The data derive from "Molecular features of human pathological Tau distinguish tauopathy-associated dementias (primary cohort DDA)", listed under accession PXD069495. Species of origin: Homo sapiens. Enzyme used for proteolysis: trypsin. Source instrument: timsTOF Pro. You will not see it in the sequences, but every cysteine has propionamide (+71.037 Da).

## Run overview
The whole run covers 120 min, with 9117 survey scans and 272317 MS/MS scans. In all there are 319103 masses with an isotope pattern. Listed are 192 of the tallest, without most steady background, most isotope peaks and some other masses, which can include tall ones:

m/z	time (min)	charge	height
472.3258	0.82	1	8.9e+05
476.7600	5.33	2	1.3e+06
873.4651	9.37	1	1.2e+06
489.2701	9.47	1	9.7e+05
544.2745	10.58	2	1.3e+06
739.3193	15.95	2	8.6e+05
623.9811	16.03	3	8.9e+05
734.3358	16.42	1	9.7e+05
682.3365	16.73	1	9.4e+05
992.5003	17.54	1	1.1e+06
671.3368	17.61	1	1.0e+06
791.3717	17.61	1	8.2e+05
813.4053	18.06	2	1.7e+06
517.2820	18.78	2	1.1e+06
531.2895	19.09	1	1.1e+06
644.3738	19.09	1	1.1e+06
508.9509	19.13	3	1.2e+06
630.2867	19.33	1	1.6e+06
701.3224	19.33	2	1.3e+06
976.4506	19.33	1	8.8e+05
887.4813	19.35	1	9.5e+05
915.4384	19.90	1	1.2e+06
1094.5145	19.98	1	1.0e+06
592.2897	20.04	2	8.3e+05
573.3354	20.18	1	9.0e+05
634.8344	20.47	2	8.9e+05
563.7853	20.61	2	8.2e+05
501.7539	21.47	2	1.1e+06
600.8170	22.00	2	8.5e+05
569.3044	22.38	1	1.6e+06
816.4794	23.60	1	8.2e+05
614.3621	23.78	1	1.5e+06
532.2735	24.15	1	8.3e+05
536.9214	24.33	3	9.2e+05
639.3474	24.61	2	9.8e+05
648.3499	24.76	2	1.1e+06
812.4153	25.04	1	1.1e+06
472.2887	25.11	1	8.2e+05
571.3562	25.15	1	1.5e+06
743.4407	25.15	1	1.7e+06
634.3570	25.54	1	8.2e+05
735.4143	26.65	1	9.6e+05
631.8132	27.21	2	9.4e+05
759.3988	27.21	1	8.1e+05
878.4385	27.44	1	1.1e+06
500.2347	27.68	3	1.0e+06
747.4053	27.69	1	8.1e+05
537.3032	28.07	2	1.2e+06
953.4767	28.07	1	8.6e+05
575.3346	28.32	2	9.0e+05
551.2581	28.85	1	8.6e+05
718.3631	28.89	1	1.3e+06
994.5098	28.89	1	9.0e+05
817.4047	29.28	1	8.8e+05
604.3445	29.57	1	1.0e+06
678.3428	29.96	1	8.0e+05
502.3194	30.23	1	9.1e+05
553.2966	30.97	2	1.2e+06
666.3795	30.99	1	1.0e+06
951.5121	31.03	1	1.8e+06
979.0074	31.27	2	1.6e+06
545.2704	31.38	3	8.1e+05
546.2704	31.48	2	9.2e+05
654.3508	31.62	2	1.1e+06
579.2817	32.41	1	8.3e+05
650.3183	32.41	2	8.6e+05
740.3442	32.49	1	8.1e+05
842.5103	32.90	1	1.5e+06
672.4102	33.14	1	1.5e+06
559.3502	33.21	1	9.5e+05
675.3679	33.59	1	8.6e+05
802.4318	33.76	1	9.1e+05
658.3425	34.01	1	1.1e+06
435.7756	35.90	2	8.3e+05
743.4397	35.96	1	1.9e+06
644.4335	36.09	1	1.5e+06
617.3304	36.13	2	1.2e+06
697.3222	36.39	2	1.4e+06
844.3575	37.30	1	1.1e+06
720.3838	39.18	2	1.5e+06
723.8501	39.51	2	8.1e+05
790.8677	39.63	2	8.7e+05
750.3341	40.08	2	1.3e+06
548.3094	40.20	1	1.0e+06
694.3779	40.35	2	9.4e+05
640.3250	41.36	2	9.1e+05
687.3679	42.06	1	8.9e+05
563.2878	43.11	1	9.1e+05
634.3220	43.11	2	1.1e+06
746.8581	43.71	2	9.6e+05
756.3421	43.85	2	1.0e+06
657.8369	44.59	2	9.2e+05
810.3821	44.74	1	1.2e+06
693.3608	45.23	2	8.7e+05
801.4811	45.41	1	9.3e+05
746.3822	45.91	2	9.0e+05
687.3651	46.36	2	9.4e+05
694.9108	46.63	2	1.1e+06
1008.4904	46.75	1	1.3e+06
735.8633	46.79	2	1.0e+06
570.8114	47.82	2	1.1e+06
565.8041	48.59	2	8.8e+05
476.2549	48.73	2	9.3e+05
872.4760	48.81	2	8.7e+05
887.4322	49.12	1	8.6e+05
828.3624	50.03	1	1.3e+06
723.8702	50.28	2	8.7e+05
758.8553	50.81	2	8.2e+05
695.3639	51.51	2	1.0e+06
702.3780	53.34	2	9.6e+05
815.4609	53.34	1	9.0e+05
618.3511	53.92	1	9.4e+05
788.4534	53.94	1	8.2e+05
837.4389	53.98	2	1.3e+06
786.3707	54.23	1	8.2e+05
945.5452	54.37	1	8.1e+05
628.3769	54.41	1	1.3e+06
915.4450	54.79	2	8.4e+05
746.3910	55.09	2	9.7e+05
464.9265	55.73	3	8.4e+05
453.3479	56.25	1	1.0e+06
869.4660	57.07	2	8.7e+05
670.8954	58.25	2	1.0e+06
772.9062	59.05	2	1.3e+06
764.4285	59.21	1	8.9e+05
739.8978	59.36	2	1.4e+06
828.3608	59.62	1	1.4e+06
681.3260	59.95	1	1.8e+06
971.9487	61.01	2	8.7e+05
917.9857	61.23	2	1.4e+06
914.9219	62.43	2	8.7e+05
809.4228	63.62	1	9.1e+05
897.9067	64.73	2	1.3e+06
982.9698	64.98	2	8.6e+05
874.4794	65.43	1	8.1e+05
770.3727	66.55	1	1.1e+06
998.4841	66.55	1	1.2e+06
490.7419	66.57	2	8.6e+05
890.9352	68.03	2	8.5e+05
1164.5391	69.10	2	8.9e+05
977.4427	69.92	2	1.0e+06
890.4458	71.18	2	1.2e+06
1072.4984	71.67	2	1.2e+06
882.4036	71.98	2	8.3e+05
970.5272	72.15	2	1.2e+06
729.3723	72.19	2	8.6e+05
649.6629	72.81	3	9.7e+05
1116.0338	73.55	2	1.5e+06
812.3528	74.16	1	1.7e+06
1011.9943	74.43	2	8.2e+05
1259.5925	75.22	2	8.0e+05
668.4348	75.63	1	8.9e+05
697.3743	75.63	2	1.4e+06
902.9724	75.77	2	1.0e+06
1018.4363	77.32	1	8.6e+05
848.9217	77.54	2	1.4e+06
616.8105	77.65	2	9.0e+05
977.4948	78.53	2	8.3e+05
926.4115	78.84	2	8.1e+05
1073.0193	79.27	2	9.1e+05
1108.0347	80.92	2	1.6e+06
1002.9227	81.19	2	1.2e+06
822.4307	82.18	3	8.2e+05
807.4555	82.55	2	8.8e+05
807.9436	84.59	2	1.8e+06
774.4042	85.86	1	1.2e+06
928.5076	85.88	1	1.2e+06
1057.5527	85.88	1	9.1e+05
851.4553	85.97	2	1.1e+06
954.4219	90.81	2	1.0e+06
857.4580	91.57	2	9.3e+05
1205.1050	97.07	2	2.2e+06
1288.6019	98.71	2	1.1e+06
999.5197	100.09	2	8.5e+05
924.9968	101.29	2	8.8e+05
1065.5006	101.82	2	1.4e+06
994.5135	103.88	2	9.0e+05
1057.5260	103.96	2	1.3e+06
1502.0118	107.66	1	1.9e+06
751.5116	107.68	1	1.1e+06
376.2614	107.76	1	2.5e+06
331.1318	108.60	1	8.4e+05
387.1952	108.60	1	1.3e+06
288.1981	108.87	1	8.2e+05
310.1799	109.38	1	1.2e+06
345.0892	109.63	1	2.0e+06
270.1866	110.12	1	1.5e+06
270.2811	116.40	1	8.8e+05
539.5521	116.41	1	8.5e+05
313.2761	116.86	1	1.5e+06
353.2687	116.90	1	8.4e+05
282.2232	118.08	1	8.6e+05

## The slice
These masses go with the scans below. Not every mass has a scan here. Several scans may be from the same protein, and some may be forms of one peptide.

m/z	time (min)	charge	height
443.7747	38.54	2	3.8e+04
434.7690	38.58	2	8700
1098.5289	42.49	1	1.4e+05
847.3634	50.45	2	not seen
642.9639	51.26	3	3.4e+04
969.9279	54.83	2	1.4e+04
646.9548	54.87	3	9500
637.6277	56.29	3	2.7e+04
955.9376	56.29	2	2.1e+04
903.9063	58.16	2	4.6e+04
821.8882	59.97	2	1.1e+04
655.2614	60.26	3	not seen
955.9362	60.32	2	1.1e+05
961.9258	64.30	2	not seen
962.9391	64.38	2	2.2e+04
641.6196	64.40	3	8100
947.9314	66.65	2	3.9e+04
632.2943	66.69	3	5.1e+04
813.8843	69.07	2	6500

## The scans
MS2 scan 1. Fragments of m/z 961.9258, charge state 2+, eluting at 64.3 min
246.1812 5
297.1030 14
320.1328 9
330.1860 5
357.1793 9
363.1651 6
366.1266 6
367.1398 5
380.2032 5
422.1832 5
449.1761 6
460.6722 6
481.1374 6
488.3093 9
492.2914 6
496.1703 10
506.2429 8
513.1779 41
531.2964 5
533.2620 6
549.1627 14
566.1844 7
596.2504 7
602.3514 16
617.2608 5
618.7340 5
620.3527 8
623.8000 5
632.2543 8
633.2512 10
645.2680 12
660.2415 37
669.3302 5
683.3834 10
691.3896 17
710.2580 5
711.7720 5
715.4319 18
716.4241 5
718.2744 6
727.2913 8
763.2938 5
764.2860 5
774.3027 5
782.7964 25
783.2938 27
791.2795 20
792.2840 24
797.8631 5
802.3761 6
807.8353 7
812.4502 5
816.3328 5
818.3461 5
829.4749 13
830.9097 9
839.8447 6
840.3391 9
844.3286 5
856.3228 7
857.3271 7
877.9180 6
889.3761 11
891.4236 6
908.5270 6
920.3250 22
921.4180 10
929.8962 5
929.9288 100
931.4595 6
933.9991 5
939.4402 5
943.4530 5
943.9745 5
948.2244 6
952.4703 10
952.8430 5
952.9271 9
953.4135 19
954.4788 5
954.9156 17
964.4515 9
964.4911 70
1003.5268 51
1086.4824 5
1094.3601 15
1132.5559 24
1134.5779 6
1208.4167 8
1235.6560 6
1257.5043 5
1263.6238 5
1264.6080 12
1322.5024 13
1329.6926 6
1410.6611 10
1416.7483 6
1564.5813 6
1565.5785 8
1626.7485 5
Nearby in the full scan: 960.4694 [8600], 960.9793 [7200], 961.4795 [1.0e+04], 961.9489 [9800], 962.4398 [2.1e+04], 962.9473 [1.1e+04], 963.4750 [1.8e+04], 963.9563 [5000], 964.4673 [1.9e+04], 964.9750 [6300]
Best candidate: [+27.9949]-HMSEFMECNLNELVK [80%]
Fragment matches: y2 at 246.18, y4 at 488.31, y5 at 602.35, y6 at 715.43, y7 at 829.47, y8 at 1003.53, y9 at 1132.56, y10 at 1263.62, y11 at 1410.66, y13 at 1626.75, b2 at 297.10, b4 at 513.18, b5 at 660.24, b6 at 791.28, b7 at 920.33, b7(2+) at 460.67, b8 at 1094.36, b9 at 1208.42, b11(2+) at 718.27, b12 at 1564.58, b12(2+) at 782.80, y7-NH3 at 812.45, y10-NH3(2+) at 623.80, b3-H2O at 366.13, a6 at 763.29, parent-H2O(2+) at 952.93, parent-NH3(2+) at 953.41, internal-LNE at 357.18, b12(2+) isotope at 783.29, b12 isotope at 1565.58

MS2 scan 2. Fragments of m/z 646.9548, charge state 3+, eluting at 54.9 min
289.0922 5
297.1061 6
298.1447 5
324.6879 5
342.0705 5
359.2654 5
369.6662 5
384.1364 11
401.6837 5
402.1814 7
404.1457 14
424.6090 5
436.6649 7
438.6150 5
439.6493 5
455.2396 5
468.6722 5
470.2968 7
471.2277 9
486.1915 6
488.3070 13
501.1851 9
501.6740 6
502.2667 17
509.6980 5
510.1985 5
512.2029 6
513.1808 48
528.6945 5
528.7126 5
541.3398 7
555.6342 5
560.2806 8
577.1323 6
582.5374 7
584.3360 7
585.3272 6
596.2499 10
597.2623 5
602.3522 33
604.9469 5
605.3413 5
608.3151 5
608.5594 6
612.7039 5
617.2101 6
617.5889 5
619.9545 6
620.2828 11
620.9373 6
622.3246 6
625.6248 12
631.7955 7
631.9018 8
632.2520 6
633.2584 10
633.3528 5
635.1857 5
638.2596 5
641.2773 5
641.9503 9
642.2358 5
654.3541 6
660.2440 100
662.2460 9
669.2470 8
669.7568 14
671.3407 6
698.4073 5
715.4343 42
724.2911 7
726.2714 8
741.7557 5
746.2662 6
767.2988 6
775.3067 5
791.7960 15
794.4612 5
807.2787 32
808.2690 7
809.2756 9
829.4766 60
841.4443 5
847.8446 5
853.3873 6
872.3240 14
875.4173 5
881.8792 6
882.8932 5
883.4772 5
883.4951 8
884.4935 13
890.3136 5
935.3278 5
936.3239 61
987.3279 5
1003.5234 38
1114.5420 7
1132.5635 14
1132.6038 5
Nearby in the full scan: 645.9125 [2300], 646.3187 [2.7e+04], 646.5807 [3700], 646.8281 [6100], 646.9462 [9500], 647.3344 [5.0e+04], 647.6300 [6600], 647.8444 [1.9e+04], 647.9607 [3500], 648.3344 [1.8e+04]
Best candidate: [+27.9949]-HMSEFM[+15.9949]ECNLNELVK [65%]; else HMS[+27.9949]EFM[+15.9949]ECNLNELVK [15%]
Fragment matches (best match): y3 at 359.27, y4 at 488.31, y5 at 602.35, y6 at 715.43, y7 at 829.48, y8 at 1003.52, y8(2+) at 502.27, y9 at 1132.56, b2 at 297.11, b3 at 384.14, b4 at 513.18, b5 at 660.24, b6 at 807.28, b6(2+) at 404.15, b7 at 936.32, b7(2+) at 468.67, b9(2+) at 612.70, b10(2+) at 669.25, b11(2+) at 726.27, y4-H2O at 470.30, y5-H2O at 584.34, y5-NH3 at 585.33, y6-NH3 at 698.41, y9-H2O at 1114.54, y10-NH3(2+) at 631.80, b5-H2O at 642.24, b7-CH4SO at 872.32, a5 at 632.25, parent-NH3(3+) at 641.28, internal-CNL at 402.18

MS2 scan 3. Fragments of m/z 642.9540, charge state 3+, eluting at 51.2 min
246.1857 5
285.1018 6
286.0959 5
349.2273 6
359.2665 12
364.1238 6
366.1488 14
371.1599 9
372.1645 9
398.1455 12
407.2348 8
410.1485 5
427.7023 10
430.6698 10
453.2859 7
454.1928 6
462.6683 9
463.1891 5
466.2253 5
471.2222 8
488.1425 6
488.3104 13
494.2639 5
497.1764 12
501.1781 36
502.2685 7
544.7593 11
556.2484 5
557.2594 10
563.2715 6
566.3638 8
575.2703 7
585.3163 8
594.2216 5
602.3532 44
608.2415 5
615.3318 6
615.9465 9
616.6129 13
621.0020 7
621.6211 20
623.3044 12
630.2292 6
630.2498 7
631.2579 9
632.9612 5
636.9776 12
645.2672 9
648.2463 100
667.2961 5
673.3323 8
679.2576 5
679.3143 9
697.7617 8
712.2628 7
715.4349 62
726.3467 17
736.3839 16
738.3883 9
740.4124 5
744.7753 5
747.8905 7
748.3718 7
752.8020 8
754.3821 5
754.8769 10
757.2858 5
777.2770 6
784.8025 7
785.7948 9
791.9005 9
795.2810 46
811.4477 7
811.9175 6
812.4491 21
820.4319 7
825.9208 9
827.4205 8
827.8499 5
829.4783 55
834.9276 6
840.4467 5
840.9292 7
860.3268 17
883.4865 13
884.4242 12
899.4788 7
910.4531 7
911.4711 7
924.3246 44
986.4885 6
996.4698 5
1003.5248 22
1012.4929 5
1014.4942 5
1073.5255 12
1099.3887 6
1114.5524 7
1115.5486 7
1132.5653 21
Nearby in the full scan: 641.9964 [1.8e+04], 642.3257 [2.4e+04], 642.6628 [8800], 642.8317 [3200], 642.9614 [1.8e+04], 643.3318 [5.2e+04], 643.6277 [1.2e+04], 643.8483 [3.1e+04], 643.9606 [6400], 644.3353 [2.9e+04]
Best candidate: HM[+15.9949]SEFM[+15.9949]ECNLNELVK [99%]
Fragment matches: y2 at 246.19, y3 at 359.27, y4 at 488.31, y5 at 602.35, y6 at 715.43, y7 at 829.48, y8 at 1003.52, y8(2+) at 502.27, y9 at 1132.57, b2 at 285.10, b4 at 501.18, b5 at 648.25, b6 at 795.28, b6(2+) at 398.15, b7 at 924.32, b7(2+) at 462.67, b12(2+) at 784.80, y7-NH3 at 812.45, y8-NH3 at 986.49, y9-H2O at 1114.55, y9-NH3 at 1115.55, b5-H2O at 630.23, b6-H2O at 777.28, b7-CH4SO at 860.33, parent-CH4SO(3+) at 621.62, internal-NLNE at 471.22
Another precursor seems to contribute: AGKPVICATQM[+15.9949]LESM[+15.9949]IK (3+), giving y3 at 407.23, b5 at 453.29, y4 at 494.26, b6 at 566.36, y5 at 623.30, b7 at 740.41, b8 at 811.45

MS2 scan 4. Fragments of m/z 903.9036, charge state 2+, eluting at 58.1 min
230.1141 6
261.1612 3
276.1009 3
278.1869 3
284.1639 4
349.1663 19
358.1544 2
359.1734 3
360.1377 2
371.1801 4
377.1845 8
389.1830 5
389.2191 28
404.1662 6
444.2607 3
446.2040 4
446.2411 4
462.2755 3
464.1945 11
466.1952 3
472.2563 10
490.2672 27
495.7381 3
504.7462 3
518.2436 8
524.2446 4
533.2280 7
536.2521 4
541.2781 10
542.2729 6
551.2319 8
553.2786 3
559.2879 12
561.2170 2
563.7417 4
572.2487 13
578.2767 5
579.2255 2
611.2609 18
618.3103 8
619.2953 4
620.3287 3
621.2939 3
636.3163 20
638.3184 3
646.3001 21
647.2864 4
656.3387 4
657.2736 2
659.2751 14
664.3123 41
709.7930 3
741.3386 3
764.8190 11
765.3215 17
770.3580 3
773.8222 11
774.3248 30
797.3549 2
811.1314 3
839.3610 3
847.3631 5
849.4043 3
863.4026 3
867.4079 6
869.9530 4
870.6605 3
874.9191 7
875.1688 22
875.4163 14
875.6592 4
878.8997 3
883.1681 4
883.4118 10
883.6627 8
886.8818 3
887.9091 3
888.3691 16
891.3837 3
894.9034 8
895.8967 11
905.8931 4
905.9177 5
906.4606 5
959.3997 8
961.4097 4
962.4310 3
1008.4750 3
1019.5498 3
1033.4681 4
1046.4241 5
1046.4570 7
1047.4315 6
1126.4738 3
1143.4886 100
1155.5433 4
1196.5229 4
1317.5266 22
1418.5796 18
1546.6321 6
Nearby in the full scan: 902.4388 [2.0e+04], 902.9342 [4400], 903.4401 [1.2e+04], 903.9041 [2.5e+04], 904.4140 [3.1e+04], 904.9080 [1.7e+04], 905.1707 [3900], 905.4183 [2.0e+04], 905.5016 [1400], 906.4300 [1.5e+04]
Best candidate: IFQTCPSANYFDCR [99%]
Fragment matches: y2 at 349.17, y3 at 464.19, y4 at 611.26, y5 at 774.32, y6 at 888.37, y7 at 959.40, y8 at 1046.42, y9 at 1143.49, y9(2+) at 572.25, y10 at 1317.53, y10(2+) at 659.28, y11 at 1418.58, y11(2+) at 709.79, y12 at 1546.63, y12(2+) at 773.82, y13(2+) at 847.36, b2 at 261.16, b3 at 389.22, b4 at 490.27, b5 at 664.31, b9 at 1033.47, b10 at 1196.52, y9-NH3 at 1126.47, y9-NH3(2+) at 563.74, y12-H2O(2+) at 764.82, y12-NH3(2+) at 765.32, b4-H2O at 472.26, b5-H2O at 646.30, b5-NH3 at 647.29, a5 at 636.32, parent-H2O(2+) at 894.90, internal-QT at 230.11, internal-TC at 276.10, internal-FQT-H2O at 359.17, internal-FQT at 377.18, internal-FQTC at 551.23, y8 isotope at 1047.43

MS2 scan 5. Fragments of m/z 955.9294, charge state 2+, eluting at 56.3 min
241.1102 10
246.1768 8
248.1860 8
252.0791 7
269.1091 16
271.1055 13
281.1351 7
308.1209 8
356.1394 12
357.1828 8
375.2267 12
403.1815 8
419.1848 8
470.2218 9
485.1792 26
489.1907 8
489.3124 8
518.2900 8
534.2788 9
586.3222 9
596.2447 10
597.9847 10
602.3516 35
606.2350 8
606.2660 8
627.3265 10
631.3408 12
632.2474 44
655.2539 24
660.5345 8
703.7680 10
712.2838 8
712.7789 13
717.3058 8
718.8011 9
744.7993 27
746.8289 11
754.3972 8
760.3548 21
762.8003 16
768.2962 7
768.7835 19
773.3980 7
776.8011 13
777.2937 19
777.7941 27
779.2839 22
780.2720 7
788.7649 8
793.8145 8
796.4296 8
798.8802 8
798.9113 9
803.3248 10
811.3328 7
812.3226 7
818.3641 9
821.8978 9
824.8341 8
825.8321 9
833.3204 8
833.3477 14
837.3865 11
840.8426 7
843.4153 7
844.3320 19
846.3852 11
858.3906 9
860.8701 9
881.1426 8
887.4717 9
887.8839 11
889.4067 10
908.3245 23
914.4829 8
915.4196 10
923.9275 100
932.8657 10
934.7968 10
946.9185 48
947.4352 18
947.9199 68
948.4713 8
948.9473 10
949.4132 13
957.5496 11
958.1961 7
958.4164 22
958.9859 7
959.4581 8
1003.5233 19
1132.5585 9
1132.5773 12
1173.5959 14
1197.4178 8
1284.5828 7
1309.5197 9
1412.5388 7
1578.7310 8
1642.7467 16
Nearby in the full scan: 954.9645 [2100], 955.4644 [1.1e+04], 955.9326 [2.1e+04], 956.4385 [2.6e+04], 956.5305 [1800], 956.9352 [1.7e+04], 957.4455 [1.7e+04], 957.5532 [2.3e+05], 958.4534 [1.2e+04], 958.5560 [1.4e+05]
Relative to scan 3, the neutral mass is about 16.00 Da lighter. Recurring here: that scan's y5, y8 and y9. Moved by the same mass: that scan's b2 to 269.11, b4 to 485.18, b5 to 632.25, b6 to 779.28, b7 to 908.32.
Best candidate: HMSEFM[+15.9949]ECNLNELVK [99%]
Fragment matches: y2 at 246.18, y5 at 602.35, y8 at 1003.52, y9 at 1132.56, y13 at 1642.75, b2 at 269.11, b3 at 356.14, b4 at 485.18, b5 at 632.25, b6 at 779.28, b7 at 908.32, b10 at 1309.52, b10(2+) at 655.25, b11(2+) at 712.28, b12(2+) at 776.80, b13(2+) at 833.35, b7-CH4SO at 844.33, b11-NH3(2+) at 703.77, b12-NH3(2+) at 768.30, b13-NH3(2+) at 824.83, a2 at 241.11, parent-CH4SO(2+) at 923.93, parent-H2O(2+) at 946.92, b11(2+) isotope at 712.78

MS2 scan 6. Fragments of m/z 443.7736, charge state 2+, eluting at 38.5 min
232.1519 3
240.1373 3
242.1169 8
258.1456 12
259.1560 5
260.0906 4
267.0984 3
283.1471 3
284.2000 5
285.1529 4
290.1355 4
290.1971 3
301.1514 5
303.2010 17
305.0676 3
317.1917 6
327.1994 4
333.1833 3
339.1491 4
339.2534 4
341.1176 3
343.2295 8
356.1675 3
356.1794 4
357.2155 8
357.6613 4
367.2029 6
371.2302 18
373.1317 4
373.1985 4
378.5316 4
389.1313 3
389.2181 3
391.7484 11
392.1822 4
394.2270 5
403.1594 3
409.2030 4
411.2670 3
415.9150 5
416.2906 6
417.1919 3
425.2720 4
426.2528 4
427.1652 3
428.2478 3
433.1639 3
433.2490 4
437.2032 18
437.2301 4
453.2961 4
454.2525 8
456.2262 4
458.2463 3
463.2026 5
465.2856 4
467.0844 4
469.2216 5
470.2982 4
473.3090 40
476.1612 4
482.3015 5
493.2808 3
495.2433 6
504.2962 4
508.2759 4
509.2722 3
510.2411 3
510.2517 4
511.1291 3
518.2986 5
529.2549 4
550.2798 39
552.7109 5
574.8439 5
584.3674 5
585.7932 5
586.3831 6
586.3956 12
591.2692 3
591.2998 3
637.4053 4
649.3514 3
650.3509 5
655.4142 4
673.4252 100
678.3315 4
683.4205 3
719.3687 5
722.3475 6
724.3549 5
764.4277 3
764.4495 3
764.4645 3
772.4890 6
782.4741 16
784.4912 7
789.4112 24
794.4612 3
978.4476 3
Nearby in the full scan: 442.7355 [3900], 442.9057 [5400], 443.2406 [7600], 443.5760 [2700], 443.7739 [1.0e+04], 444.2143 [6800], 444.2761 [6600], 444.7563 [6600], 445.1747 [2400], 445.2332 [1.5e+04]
Best candidate: NVSIGIVGK [99%]
Fragment matches: y3 at 303.20, y4 at 416.29, y5 at 473.31, y6 at 586.40, y7 at 673.43, y8 at 772.49, b3 at 301.15, b7 at 683.42, y7-H2O at 655.41, internal-SIG at 258.15, internal-IGI at 284.20, internal-VSIG at 357.22, internal-SIGI at 371.23

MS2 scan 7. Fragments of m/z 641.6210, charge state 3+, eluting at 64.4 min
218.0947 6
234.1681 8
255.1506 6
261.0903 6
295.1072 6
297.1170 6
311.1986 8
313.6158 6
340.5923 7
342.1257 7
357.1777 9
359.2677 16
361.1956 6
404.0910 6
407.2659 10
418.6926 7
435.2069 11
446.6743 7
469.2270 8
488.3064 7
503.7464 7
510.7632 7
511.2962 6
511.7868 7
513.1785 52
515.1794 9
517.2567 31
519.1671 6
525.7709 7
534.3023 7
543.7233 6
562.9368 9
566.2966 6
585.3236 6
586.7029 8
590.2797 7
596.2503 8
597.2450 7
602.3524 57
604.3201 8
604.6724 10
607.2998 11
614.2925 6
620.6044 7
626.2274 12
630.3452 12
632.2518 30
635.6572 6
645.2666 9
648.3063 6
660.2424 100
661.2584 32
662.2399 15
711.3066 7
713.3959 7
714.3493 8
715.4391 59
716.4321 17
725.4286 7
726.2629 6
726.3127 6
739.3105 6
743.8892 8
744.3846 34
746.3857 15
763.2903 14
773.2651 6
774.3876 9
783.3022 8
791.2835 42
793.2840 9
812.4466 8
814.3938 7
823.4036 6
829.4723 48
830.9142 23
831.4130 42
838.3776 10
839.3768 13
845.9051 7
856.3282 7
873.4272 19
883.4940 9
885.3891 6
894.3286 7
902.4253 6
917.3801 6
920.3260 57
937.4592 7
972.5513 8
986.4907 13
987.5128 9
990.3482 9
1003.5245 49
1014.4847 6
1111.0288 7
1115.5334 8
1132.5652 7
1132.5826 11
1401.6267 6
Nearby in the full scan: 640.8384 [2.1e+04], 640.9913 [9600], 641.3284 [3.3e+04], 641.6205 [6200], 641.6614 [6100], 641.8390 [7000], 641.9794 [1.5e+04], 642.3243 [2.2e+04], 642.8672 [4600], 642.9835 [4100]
Relative to scan 3, the neutral mass is about 4.00 Da lighter. Shared peaks include scan 3's y3, y4, y5, y6, y7, y8 and y9. Moved by the same mass: scan 3's b6 to 791.28, b7 to 920.33.
Best candidate: [+27.9949]-HMSEFMECNLNELVK [55%]; else HMS[+27.9949]EFMECNLNELVK [25%]
Fragment matches (best match): y3 at 359.27, y4 at 488.31, y5 at 602.35, y6 at 715.44, y7 at 829.47, y8 at 1003.52, y9 at 1132.57, b4 at 513.18, b5 at 660.24, b6 at 791.28, b7 at 920.33, b10(2+) at 661.26, y5-NH3 at 585.32, y7-NH3 at 812.45, y8-NH3 at 986.49, y9-NH3 at 1115.53, b6-H2O at 773.27, a5 at 632.25, a6 at 763.29, internal-ME at 261.09, internal-LNE at 357.18

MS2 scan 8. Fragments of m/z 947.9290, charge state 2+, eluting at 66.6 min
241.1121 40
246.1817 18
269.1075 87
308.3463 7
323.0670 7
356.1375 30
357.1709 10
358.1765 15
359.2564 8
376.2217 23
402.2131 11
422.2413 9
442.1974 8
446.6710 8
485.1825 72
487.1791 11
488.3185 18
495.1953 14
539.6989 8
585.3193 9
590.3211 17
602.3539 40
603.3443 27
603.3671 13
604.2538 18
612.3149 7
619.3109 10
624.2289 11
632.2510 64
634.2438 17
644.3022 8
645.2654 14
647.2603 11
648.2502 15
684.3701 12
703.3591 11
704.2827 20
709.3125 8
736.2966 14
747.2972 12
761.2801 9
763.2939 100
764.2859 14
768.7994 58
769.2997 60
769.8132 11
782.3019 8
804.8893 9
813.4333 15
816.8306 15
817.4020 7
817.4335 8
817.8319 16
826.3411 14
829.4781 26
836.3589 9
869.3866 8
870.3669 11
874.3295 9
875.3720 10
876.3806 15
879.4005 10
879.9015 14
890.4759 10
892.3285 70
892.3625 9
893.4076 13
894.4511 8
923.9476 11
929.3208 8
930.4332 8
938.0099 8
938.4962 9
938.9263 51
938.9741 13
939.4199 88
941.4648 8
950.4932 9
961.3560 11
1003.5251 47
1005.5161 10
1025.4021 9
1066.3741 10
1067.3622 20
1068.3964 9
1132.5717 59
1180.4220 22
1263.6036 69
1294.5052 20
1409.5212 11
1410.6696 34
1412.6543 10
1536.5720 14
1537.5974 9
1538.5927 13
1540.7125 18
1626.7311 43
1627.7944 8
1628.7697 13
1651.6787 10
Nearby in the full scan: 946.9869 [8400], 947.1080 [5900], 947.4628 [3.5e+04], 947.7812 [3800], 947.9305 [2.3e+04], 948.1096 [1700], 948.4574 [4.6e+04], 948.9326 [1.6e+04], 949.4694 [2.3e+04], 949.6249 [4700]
Compared with scan 5, the neutral mass is about 16.00 Da lighter. The peaks in common include scan 5's b2, b3, b4, b5, y2, y5, y8 and y9. Moved by the same mass, divided by the ion's charge: that scan's b6 to 763.29, b7 to 892.33, b10(2+) to 647.26, b11(2+) to 704.28, b12(2+) to 768.80.
Best candidate: HMSEFMECNLNELVK [99%]
Fragment matches: y2 at 246.18, y5 at 602.35, y7 at 829.48, y8 at 1003.53, y9 at 1132.57, y10 at 1263.60, y11 at 1410.67, y13 at 1626.73, y14(2+) at 879.40, b2 at 269.11, b3 at 356.14, b4 at 485.18, b5 at 632.25, b6 at 763.29, b7 at 892.33, b7(2+) at 446.67, b8 at 1066.37, b9 at 1180.42, b10(2+) at 647.26, b11(2+) at 704.28, b12 at 1536.57, b12(2+) at 768.80, y5-NH3 at 585.32, y13-H2O(2+) at 804.89, b7-H2O at 874.33, b13-NH3(2+) at 816.83, a2 at 241.11, a5 at 604.25, parent-H2O(2+) at 938.93, parent-NH3(2+) at 939.42, internal-MSEF at 495.20, b12(2+) isotope at 769.30, y14(2+) isotope at 879.90

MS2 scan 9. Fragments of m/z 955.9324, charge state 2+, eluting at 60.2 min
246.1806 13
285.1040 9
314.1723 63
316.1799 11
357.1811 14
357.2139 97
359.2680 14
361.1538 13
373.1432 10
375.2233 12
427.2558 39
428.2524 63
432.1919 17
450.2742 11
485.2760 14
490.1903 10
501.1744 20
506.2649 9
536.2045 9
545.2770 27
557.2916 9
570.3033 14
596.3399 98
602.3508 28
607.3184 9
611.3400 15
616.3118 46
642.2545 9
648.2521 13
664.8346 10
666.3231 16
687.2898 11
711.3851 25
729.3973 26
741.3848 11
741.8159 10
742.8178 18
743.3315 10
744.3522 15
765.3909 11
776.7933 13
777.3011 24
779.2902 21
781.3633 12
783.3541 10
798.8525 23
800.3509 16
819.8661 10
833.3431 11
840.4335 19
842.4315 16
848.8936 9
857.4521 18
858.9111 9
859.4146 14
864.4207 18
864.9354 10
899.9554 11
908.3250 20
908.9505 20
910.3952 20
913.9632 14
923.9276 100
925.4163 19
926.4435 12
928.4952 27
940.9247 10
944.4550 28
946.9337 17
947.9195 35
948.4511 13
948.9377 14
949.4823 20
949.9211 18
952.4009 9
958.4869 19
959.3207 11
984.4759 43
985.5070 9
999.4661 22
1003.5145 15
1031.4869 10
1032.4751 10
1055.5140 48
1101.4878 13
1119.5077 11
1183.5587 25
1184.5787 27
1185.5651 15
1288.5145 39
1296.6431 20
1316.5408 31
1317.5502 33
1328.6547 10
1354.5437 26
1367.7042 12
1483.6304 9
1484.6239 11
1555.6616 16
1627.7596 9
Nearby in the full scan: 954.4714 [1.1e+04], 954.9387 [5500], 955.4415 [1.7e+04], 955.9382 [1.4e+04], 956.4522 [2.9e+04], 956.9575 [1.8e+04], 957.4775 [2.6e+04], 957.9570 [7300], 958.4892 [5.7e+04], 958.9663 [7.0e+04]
Same precursor as scan 5, but 4 min later. A modification may sit on another residue here, which would move the fragments between the two sites. Recurring here: that scan's b6, b7, b12(2+), b13(2+), y2, y5 and y8.
Best candidate: HM[+15.9949]SEFMECNLNELVK [90%]
Fragment matches: y2 at 246.18, y3 at 359.27, y5 at 602.35, y8 at 1003.51, b2 at 285.10, b4 at 501.17, b5 at 648.25, b6 at 779.29, b7 at 908.33, b12(2+) at 776.79, b13(2+) at 833.34, y8-H2O at 985.51, parent-CH4SO(2+) at 923.93, parent-H2O(2+) at 946.93
Another precursor seems to contribute: MTQALALQAGSLEDGGPPR (2+), giving b3 at 361.15, b4 at 432.19, b5 at 545.28, b6 at 616.31, b7 at 729.40, b8 at 857.45, b9 at 928.50, y10 at 984.48, y11 at 1055.51

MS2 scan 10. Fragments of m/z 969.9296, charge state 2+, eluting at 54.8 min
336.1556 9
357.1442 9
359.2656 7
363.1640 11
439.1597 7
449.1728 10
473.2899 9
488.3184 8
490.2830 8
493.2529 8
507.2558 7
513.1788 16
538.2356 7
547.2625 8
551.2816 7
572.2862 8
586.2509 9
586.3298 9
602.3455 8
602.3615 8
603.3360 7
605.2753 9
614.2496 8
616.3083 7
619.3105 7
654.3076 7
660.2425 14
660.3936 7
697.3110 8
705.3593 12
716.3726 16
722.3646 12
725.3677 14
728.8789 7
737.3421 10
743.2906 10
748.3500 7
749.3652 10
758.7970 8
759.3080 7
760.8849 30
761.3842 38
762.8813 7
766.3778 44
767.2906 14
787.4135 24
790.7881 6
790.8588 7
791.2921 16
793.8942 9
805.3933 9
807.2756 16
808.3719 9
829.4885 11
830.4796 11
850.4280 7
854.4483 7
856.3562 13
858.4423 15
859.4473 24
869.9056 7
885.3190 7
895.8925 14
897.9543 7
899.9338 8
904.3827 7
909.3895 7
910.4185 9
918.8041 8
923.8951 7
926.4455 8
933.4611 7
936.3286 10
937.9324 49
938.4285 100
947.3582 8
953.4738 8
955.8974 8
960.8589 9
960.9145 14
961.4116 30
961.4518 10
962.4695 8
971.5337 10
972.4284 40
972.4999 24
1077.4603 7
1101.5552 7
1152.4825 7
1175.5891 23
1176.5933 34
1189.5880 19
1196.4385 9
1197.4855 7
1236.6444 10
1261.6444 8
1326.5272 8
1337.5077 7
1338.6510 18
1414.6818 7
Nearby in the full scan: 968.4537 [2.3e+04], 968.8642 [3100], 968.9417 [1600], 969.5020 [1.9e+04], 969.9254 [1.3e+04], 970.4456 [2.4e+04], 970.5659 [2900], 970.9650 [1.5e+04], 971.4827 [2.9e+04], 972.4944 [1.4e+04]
Best candidate: [+27.9949]-HMSEFM[+15.9949]ECNLNELVK [25%]; else HMS[+27.9949]EFM[+15.9949]ECNLNELVK [10%]
Fragment matches (best match): y3 at 359.27, y5 at 602.35, y7 at 829.49, b4 at 513.18, b5 at 660.24, b6 at 807.28, b7 at 936.33, b10 at 1337.51, b12(2+) at 790.79, y8-H2O(2+) at 493.25, parent-H2O(2+) at 960.91, parent-NH3(2+) at 961.41

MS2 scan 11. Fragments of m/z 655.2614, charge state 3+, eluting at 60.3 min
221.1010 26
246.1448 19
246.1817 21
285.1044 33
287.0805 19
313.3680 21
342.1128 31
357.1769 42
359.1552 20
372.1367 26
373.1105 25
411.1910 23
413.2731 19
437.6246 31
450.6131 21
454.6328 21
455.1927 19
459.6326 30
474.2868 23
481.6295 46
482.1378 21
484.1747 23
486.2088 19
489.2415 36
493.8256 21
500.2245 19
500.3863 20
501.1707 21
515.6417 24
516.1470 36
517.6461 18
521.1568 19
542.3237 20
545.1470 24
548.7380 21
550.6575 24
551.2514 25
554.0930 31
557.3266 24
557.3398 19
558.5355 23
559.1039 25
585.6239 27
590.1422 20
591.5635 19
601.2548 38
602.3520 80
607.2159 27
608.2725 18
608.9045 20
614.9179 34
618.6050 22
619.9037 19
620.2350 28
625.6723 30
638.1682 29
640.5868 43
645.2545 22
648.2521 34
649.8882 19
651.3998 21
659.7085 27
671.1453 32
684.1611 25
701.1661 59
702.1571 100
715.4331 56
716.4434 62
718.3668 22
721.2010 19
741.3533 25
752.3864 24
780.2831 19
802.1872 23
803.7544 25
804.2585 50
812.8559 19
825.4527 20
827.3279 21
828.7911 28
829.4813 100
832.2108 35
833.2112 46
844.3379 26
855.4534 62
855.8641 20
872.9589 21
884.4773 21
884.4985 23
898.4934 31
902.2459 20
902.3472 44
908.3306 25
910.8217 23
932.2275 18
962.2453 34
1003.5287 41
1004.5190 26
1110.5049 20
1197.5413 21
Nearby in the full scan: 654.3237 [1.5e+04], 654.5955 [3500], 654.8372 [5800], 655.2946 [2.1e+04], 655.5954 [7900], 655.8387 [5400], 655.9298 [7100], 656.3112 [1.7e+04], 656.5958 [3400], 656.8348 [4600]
Relative to scan 3, the neutral mass is about 36.92 Da heavier. Shared peaks include that scan's b2, y2, y5, y6, y7 and y8. Moved by the same mass: that scan's b6 to 832.21.
Best candidate: HM[+15.9949]SEFMECNLNELVK and an iron(III) ion in place of three protons (+52.911 Da), position not fixed by the fragments [85%]
Fragment matches: y2 at 246.18, y5 at 602.35, y6 at 715.43, y7 at 829.48, y8 at 1003.53, b2 at 285.10, b3 at 372.14, b4 at 554.09, b5 at 701.17, b6 at 832.21

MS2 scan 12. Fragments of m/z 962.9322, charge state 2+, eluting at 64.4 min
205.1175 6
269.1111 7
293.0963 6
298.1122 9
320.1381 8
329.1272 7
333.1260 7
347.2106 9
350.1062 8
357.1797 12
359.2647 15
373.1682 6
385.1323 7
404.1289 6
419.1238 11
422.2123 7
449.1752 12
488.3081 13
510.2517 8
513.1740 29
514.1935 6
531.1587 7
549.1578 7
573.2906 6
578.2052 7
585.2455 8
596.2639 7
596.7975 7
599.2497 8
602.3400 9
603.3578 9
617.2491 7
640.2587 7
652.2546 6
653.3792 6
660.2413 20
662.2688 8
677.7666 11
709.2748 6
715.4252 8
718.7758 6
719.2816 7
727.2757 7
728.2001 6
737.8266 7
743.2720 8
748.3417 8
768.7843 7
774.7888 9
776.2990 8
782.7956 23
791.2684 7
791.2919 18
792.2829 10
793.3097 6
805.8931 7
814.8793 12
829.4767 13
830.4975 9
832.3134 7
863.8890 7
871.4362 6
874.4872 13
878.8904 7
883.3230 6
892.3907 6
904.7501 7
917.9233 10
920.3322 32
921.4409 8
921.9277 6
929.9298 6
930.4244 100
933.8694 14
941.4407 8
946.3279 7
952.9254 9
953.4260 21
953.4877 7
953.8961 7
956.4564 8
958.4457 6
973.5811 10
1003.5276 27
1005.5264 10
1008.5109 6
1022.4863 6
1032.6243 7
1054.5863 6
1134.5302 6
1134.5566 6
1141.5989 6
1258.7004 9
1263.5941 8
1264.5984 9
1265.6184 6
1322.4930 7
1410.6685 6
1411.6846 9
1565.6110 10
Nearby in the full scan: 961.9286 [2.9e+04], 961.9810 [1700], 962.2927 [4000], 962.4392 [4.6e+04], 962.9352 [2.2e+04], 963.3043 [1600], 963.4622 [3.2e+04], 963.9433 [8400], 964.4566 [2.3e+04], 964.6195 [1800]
Best candidate: HM[+15.9949]SE[+14.0157]FMECNLNELVK [30%]; else HMSE[+14.0157]FM[+15.9949]ECNLNELVK [5%]
Fragment matches (best match): y3 at 359.26, y4 at 488.31, y5 at 602.34, y6 at 715.43, y7 at 829.48, y8 at 1003.53, y10 at 1263.59, y11 at 1410.67, b5 at 662.27, b6 at 793.31, b11(2+) at 719.28, b12-H2O(2+) at 774.79, y10 isotope at 1264.60

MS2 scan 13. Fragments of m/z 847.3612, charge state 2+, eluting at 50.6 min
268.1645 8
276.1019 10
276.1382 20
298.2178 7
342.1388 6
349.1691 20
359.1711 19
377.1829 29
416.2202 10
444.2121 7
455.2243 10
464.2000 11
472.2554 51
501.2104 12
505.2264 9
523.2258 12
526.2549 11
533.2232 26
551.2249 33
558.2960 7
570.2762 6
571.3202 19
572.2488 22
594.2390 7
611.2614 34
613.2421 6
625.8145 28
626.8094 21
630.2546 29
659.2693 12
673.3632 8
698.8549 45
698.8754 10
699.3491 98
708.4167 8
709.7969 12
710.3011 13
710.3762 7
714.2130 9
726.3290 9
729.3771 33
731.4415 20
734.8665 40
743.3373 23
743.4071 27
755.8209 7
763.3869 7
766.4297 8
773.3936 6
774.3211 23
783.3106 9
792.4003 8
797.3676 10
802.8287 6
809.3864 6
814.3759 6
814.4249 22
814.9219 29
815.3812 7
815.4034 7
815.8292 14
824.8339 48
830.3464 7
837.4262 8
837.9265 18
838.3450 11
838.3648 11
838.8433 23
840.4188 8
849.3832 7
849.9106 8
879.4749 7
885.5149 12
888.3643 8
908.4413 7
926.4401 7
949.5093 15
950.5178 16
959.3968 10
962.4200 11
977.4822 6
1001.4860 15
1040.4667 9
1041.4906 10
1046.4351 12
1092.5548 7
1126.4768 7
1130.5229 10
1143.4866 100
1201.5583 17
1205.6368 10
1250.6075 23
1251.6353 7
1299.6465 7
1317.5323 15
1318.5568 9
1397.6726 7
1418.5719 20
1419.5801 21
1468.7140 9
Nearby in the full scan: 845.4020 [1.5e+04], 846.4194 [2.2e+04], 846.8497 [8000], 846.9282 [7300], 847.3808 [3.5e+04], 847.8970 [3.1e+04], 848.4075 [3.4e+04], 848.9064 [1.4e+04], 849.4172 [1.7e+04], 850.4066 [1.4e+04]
Compared with scan 4, the neutral mass is about 113.08 Da lighter. The peaks in common include scan 4's y7, y8, y9, y9(2+), y10, y10(2+), y11 and y11(2+). Shifted by that mass: that scan's b3 to 276.14 (b2 here), b4 to 377.18 (b3 here), b5 to 551.22 (b4 here).
Best candidate: FQTCPSANYFDCR [99%]
Fragment matches: y2 at 349.17, y3 at 464.20, y4 at 611.26, y5 at 774.32, y6 at 888.36, y7 at 959.40, y8 at 1046.44, y9 at 1143.49, y9(2+) at 572.25, y10 at 1317.53, y10(2+) at 659.27, y11 at 1418.57, y11(2+) at 709.80, b2 at 276.14, b3 at 377.18, b4 at 551.22, y4-NH3 at 594.24, y9-NH3 at 1126.48, b3-H2O at 359.17, b4-H2O at 533.22, parent-H2O(2+) at 838.35, parent-NH3(2+) at 838.84, internal-QTCP at 501.21, y11(2+) isotope at 710.30, y11 isotope at 1419.58

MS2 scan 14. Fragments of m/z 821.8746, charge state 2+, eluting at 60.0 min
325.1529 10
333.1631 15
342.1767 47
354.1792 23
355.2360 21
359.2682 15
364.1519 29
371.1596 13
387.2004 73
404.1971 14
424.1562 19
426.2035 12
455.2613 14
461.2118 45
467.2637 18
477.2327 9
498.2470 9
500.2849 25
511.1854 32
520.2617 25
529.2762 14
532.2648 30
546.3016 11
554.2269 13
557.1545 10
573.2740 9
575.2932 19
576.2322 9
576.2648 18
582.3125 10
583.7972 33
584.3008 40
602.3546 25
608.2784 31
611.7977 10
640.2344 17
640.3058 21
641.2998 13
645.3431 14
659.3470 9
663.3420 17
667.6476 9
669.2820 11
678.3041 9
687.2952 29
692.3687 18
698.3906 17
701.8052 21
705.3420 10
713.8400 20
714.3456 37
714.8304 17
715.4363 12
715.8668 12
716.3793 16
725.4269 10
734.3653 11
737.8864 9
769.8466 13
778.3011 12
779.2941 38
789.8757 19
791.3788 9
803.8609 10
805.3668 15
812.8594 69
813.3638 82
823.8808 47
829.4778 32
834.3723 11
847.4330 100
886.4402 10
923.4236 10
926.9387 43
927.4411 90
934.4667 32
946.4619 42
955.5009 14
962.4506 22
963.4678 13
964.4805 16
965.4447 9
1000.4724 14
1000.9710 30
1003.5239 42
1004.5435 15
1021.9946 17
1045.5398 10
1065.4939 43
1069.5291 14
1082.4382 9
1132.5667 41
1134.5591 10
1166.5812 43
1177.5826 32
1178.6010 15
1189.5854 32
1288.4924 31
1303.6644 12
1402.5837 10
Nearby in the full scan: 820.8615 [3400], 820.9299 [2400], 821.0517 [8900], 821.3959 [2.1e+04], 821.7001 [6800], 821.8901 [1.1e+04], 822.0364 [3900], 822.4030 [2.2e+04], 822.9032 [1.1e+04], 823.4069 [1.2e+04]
Compared with scan 5, this peptide measures about 268.11 Da lighter. The peaks in common include that scan's y5, y8 and y9. Shifted by that mass: scan 5's b6 to 511.19 (b4 here).
Best candidate: SEFM[+15.9949]ECNLNELVK [99%]
Fragment matches: y3 at 359.27, y5 at 602.35, y6 at 715.44, y7 at 829.48, y8 at 1003.52, y9 at 1132.57, y10(2+) at 640.31, y11(2+) at 713.84, b3 at 364.15, b4 at 511.19, b5 at 640.23, y12-NH3(2+) at 769.85, b5-CH4SO at 576.23, parent-CH4SO(2+) at 789.88, parent-NH3(2+) at 813.36

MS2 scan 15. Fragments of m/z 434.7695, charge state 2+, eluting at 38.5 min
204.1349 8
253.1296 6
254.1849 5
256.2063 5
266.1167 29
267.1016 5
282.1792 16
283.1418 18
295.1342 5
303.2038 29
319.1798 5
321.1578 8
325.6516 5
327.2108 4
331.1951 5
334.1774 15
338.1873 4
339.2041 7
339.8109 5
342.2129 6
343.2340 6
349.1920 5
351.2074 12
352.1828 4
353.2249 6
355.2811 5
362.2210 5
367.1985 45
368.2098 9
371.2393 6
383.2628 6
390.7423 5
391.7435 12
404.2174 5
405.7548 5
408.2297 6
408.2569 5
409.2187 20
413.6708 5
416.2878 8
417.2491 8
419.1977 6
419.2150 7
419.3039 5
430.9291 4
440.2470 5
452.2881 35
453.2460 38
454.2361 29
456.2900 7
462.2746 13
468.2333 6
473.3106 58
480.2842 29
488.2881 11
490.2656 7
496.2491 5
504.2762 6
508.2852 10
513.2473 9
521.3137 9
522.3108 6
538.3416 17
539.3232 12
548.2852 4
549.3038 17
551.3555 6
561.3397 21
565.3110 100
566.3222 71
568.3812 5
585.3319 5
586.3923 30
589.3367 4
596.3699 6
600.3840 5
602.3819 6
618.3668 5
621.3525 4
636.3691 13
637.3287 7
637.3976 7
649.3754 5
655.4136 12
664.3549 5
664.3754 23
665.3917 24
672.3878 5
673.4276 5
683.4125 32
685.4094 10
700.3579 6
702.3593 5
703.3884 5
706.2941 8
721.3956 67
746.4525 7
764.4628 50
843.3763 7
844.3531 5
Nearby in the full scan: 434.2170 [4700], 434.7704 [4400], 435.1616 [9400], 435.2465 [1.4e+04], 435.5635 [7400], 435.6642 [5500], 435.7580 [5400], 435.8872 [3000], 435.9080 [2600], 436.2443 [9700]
Relative to scan 6, the neutral mass is about 18.01 Da lighter. Shared peaks include scan 6's y3, y4, y5 and y6. Moved by the same mass: scan 6's b3 to 283.14, y7 to 655.41.
Best candidate: NVS[-18.0106]IGIVGK [80%]
Fragment matches: y2 at 204.13, y3 at 303.20, y4 at 416.29, y5 at 473.31, y6 at 586.39, y7 at 655.41, b3 at 283.14, b5 at 453.25, b7 at 665.39, y7-H2O at 637.40, b3-NH3 at 266.12, b6-NH3 at 549.30, internal-VS[-18.0106]I at 282.18, internal-VS[-18.0106]IG at 339.20, internal-IGIV at 383.26

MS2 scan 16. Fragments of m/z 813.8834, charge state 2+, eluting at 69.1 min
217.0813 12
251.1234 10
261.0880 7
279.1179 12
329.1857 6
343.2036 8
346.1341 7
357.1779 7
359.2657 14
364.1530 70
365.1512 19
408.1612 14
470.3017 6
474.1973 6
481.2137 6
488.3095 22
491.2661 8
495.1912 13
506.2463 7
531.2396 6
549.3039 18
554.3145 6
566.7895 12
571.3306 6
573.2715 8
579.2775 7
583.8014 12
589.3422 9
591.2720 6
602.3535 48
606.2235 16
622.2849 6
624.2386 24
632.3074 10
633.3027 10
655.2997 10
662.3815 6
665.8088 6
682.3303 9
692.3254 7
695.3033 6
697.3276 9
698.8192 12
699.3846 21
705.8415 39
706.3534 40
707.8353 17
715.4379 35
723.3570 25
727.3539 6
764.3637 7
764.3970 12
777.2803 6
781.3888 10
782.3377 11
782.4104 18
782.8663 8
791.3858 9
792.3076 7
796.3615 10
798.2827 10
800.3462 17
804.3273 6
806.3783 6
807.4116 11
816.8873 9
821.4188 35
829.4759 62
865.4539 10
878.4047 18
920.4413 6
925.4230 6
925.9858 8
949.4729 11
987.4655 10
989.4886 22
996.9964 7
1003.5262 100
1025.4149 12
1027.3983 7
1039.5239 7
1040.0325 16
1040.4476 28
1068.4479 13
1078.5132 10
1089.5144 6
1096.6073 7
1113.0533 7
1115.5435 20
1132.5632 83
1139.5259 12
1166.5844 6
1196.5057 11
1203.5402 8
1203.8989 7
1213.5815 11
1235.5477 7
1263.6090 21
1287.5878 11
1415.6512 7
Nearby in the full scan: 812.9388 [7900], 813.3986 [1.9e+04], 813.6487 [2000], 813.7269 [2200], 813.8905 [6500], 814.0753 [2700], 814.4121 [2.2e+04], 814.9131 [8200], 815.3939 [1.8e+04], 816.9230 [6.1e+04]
Compared with scan 14, this peptide measures about 15.98 Da lighter. Shared peaks include that scan's b3, y3, y5, y6, y7, y8 and y9. Shifted by that mass, divided by the ion's charge: scan 14's b4 to 495.19, b5 to 624.24, y10(2+) to 632.31, y11(2+) to 705.84.
Best candidate: SEFMECNLNELVK [99%]
Fragment matches: y3 at 359.27, y4 at 488.31, y5 at 602.35, y6 at 715.44, y7 at 829.48, y8 at 1003.53, y9 at 1132.56, y9(2+) at 566.79, y10 at 1263.61, y10(2+) at 632.31, y11(2+) at 705.84, b2 at 217.08, b3 at 364.15, b4 at 495.19, b5 at 624.24, b6 at 798.28, b8 at 1025.41, y4-H2O at 470.30, y9-NH3 at 1115.54, y11-NH3(2+) at 697.33, b5-H2O at 606.22, internal-FM-CO at 251.12, internal-FM at 279.12, internal-LNE at 357.18, internal-EFM at 408.16

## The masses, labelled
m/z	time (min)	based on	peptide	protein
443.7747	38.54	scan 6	NVSIGIVGK	PSMA1
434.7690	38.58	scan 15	NVS[-18.0106]IGIVGK (uncertain)	PSMA1, if the peptide is right
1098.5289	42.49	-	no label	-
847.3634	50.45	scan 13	FQTCPSANYFDCR	PSMA1
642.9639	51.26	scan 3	HM[+15.9949]SEFM[+15.9949]ECNLNELVK	PSMA1
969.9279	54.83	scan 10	[+27.9949]-HMSEFM[+15.9949]ECNLNELVK (only a guess)	PSMA1, if the peptide is right
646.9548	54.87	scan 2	[+27.9949]-HMSEFM[+15.9949]ECNLNELVK (uncertain)	PSMA1, if the peptide is right
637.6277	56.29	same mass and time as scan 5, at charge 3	HMSEFM[+15.9949]ECNLNELVK	PSMA1
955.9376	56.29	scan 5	HMSEFM[+15.9949]ECNLNELVK	PSMA1
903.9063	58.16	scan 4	IFQTCPSANYFDCR	PSMA1
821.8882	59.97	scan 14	SEFM[+15.9949]ECNLNELVK	PSMA1
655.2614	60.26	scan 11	HM[+15.9949]SEFMECNLNELVK with an iron(III) ion in place of three protons (+52.911 Da); the site is not settled	PSMA1
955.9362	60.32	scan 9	HM[+15.9949]SEFMECNLNELVK	PSMA1
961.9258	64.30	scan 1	[+27.9949]-HMSEFMECNLNELVK (uncertain)	PSMA1, if the peptide is right
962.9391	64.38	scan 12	HM[+15.9949]SE[+14.0157]FMECNLNELVK (only a guess)	PSMA1, if the peptide is right
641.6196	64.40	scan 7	[+27.9949]-HMSEFMECNLNELVK (uncertain)	PSMA1, if the peptide is right
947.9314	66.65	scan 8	HMSEFMECNLNELVK	PSMA1
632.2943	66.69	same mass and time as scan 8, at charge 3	HMSEFMECNLNELVK	PSMA1
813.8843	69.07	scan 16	SEFMECNLNELVK	PSMA1

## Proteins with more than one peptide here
- Scans 3, 4, 5, 6, 8, 9, 11, 13, 14 and 16: 5 peptides of Proteasome subunit alpha type-1 (PSMA1, P25786). These scans cover residues 144-157, 175-189 and 209-217 of its 263 residues. Scans 1, 2, 7, 10, 12 and 15 may belong here too.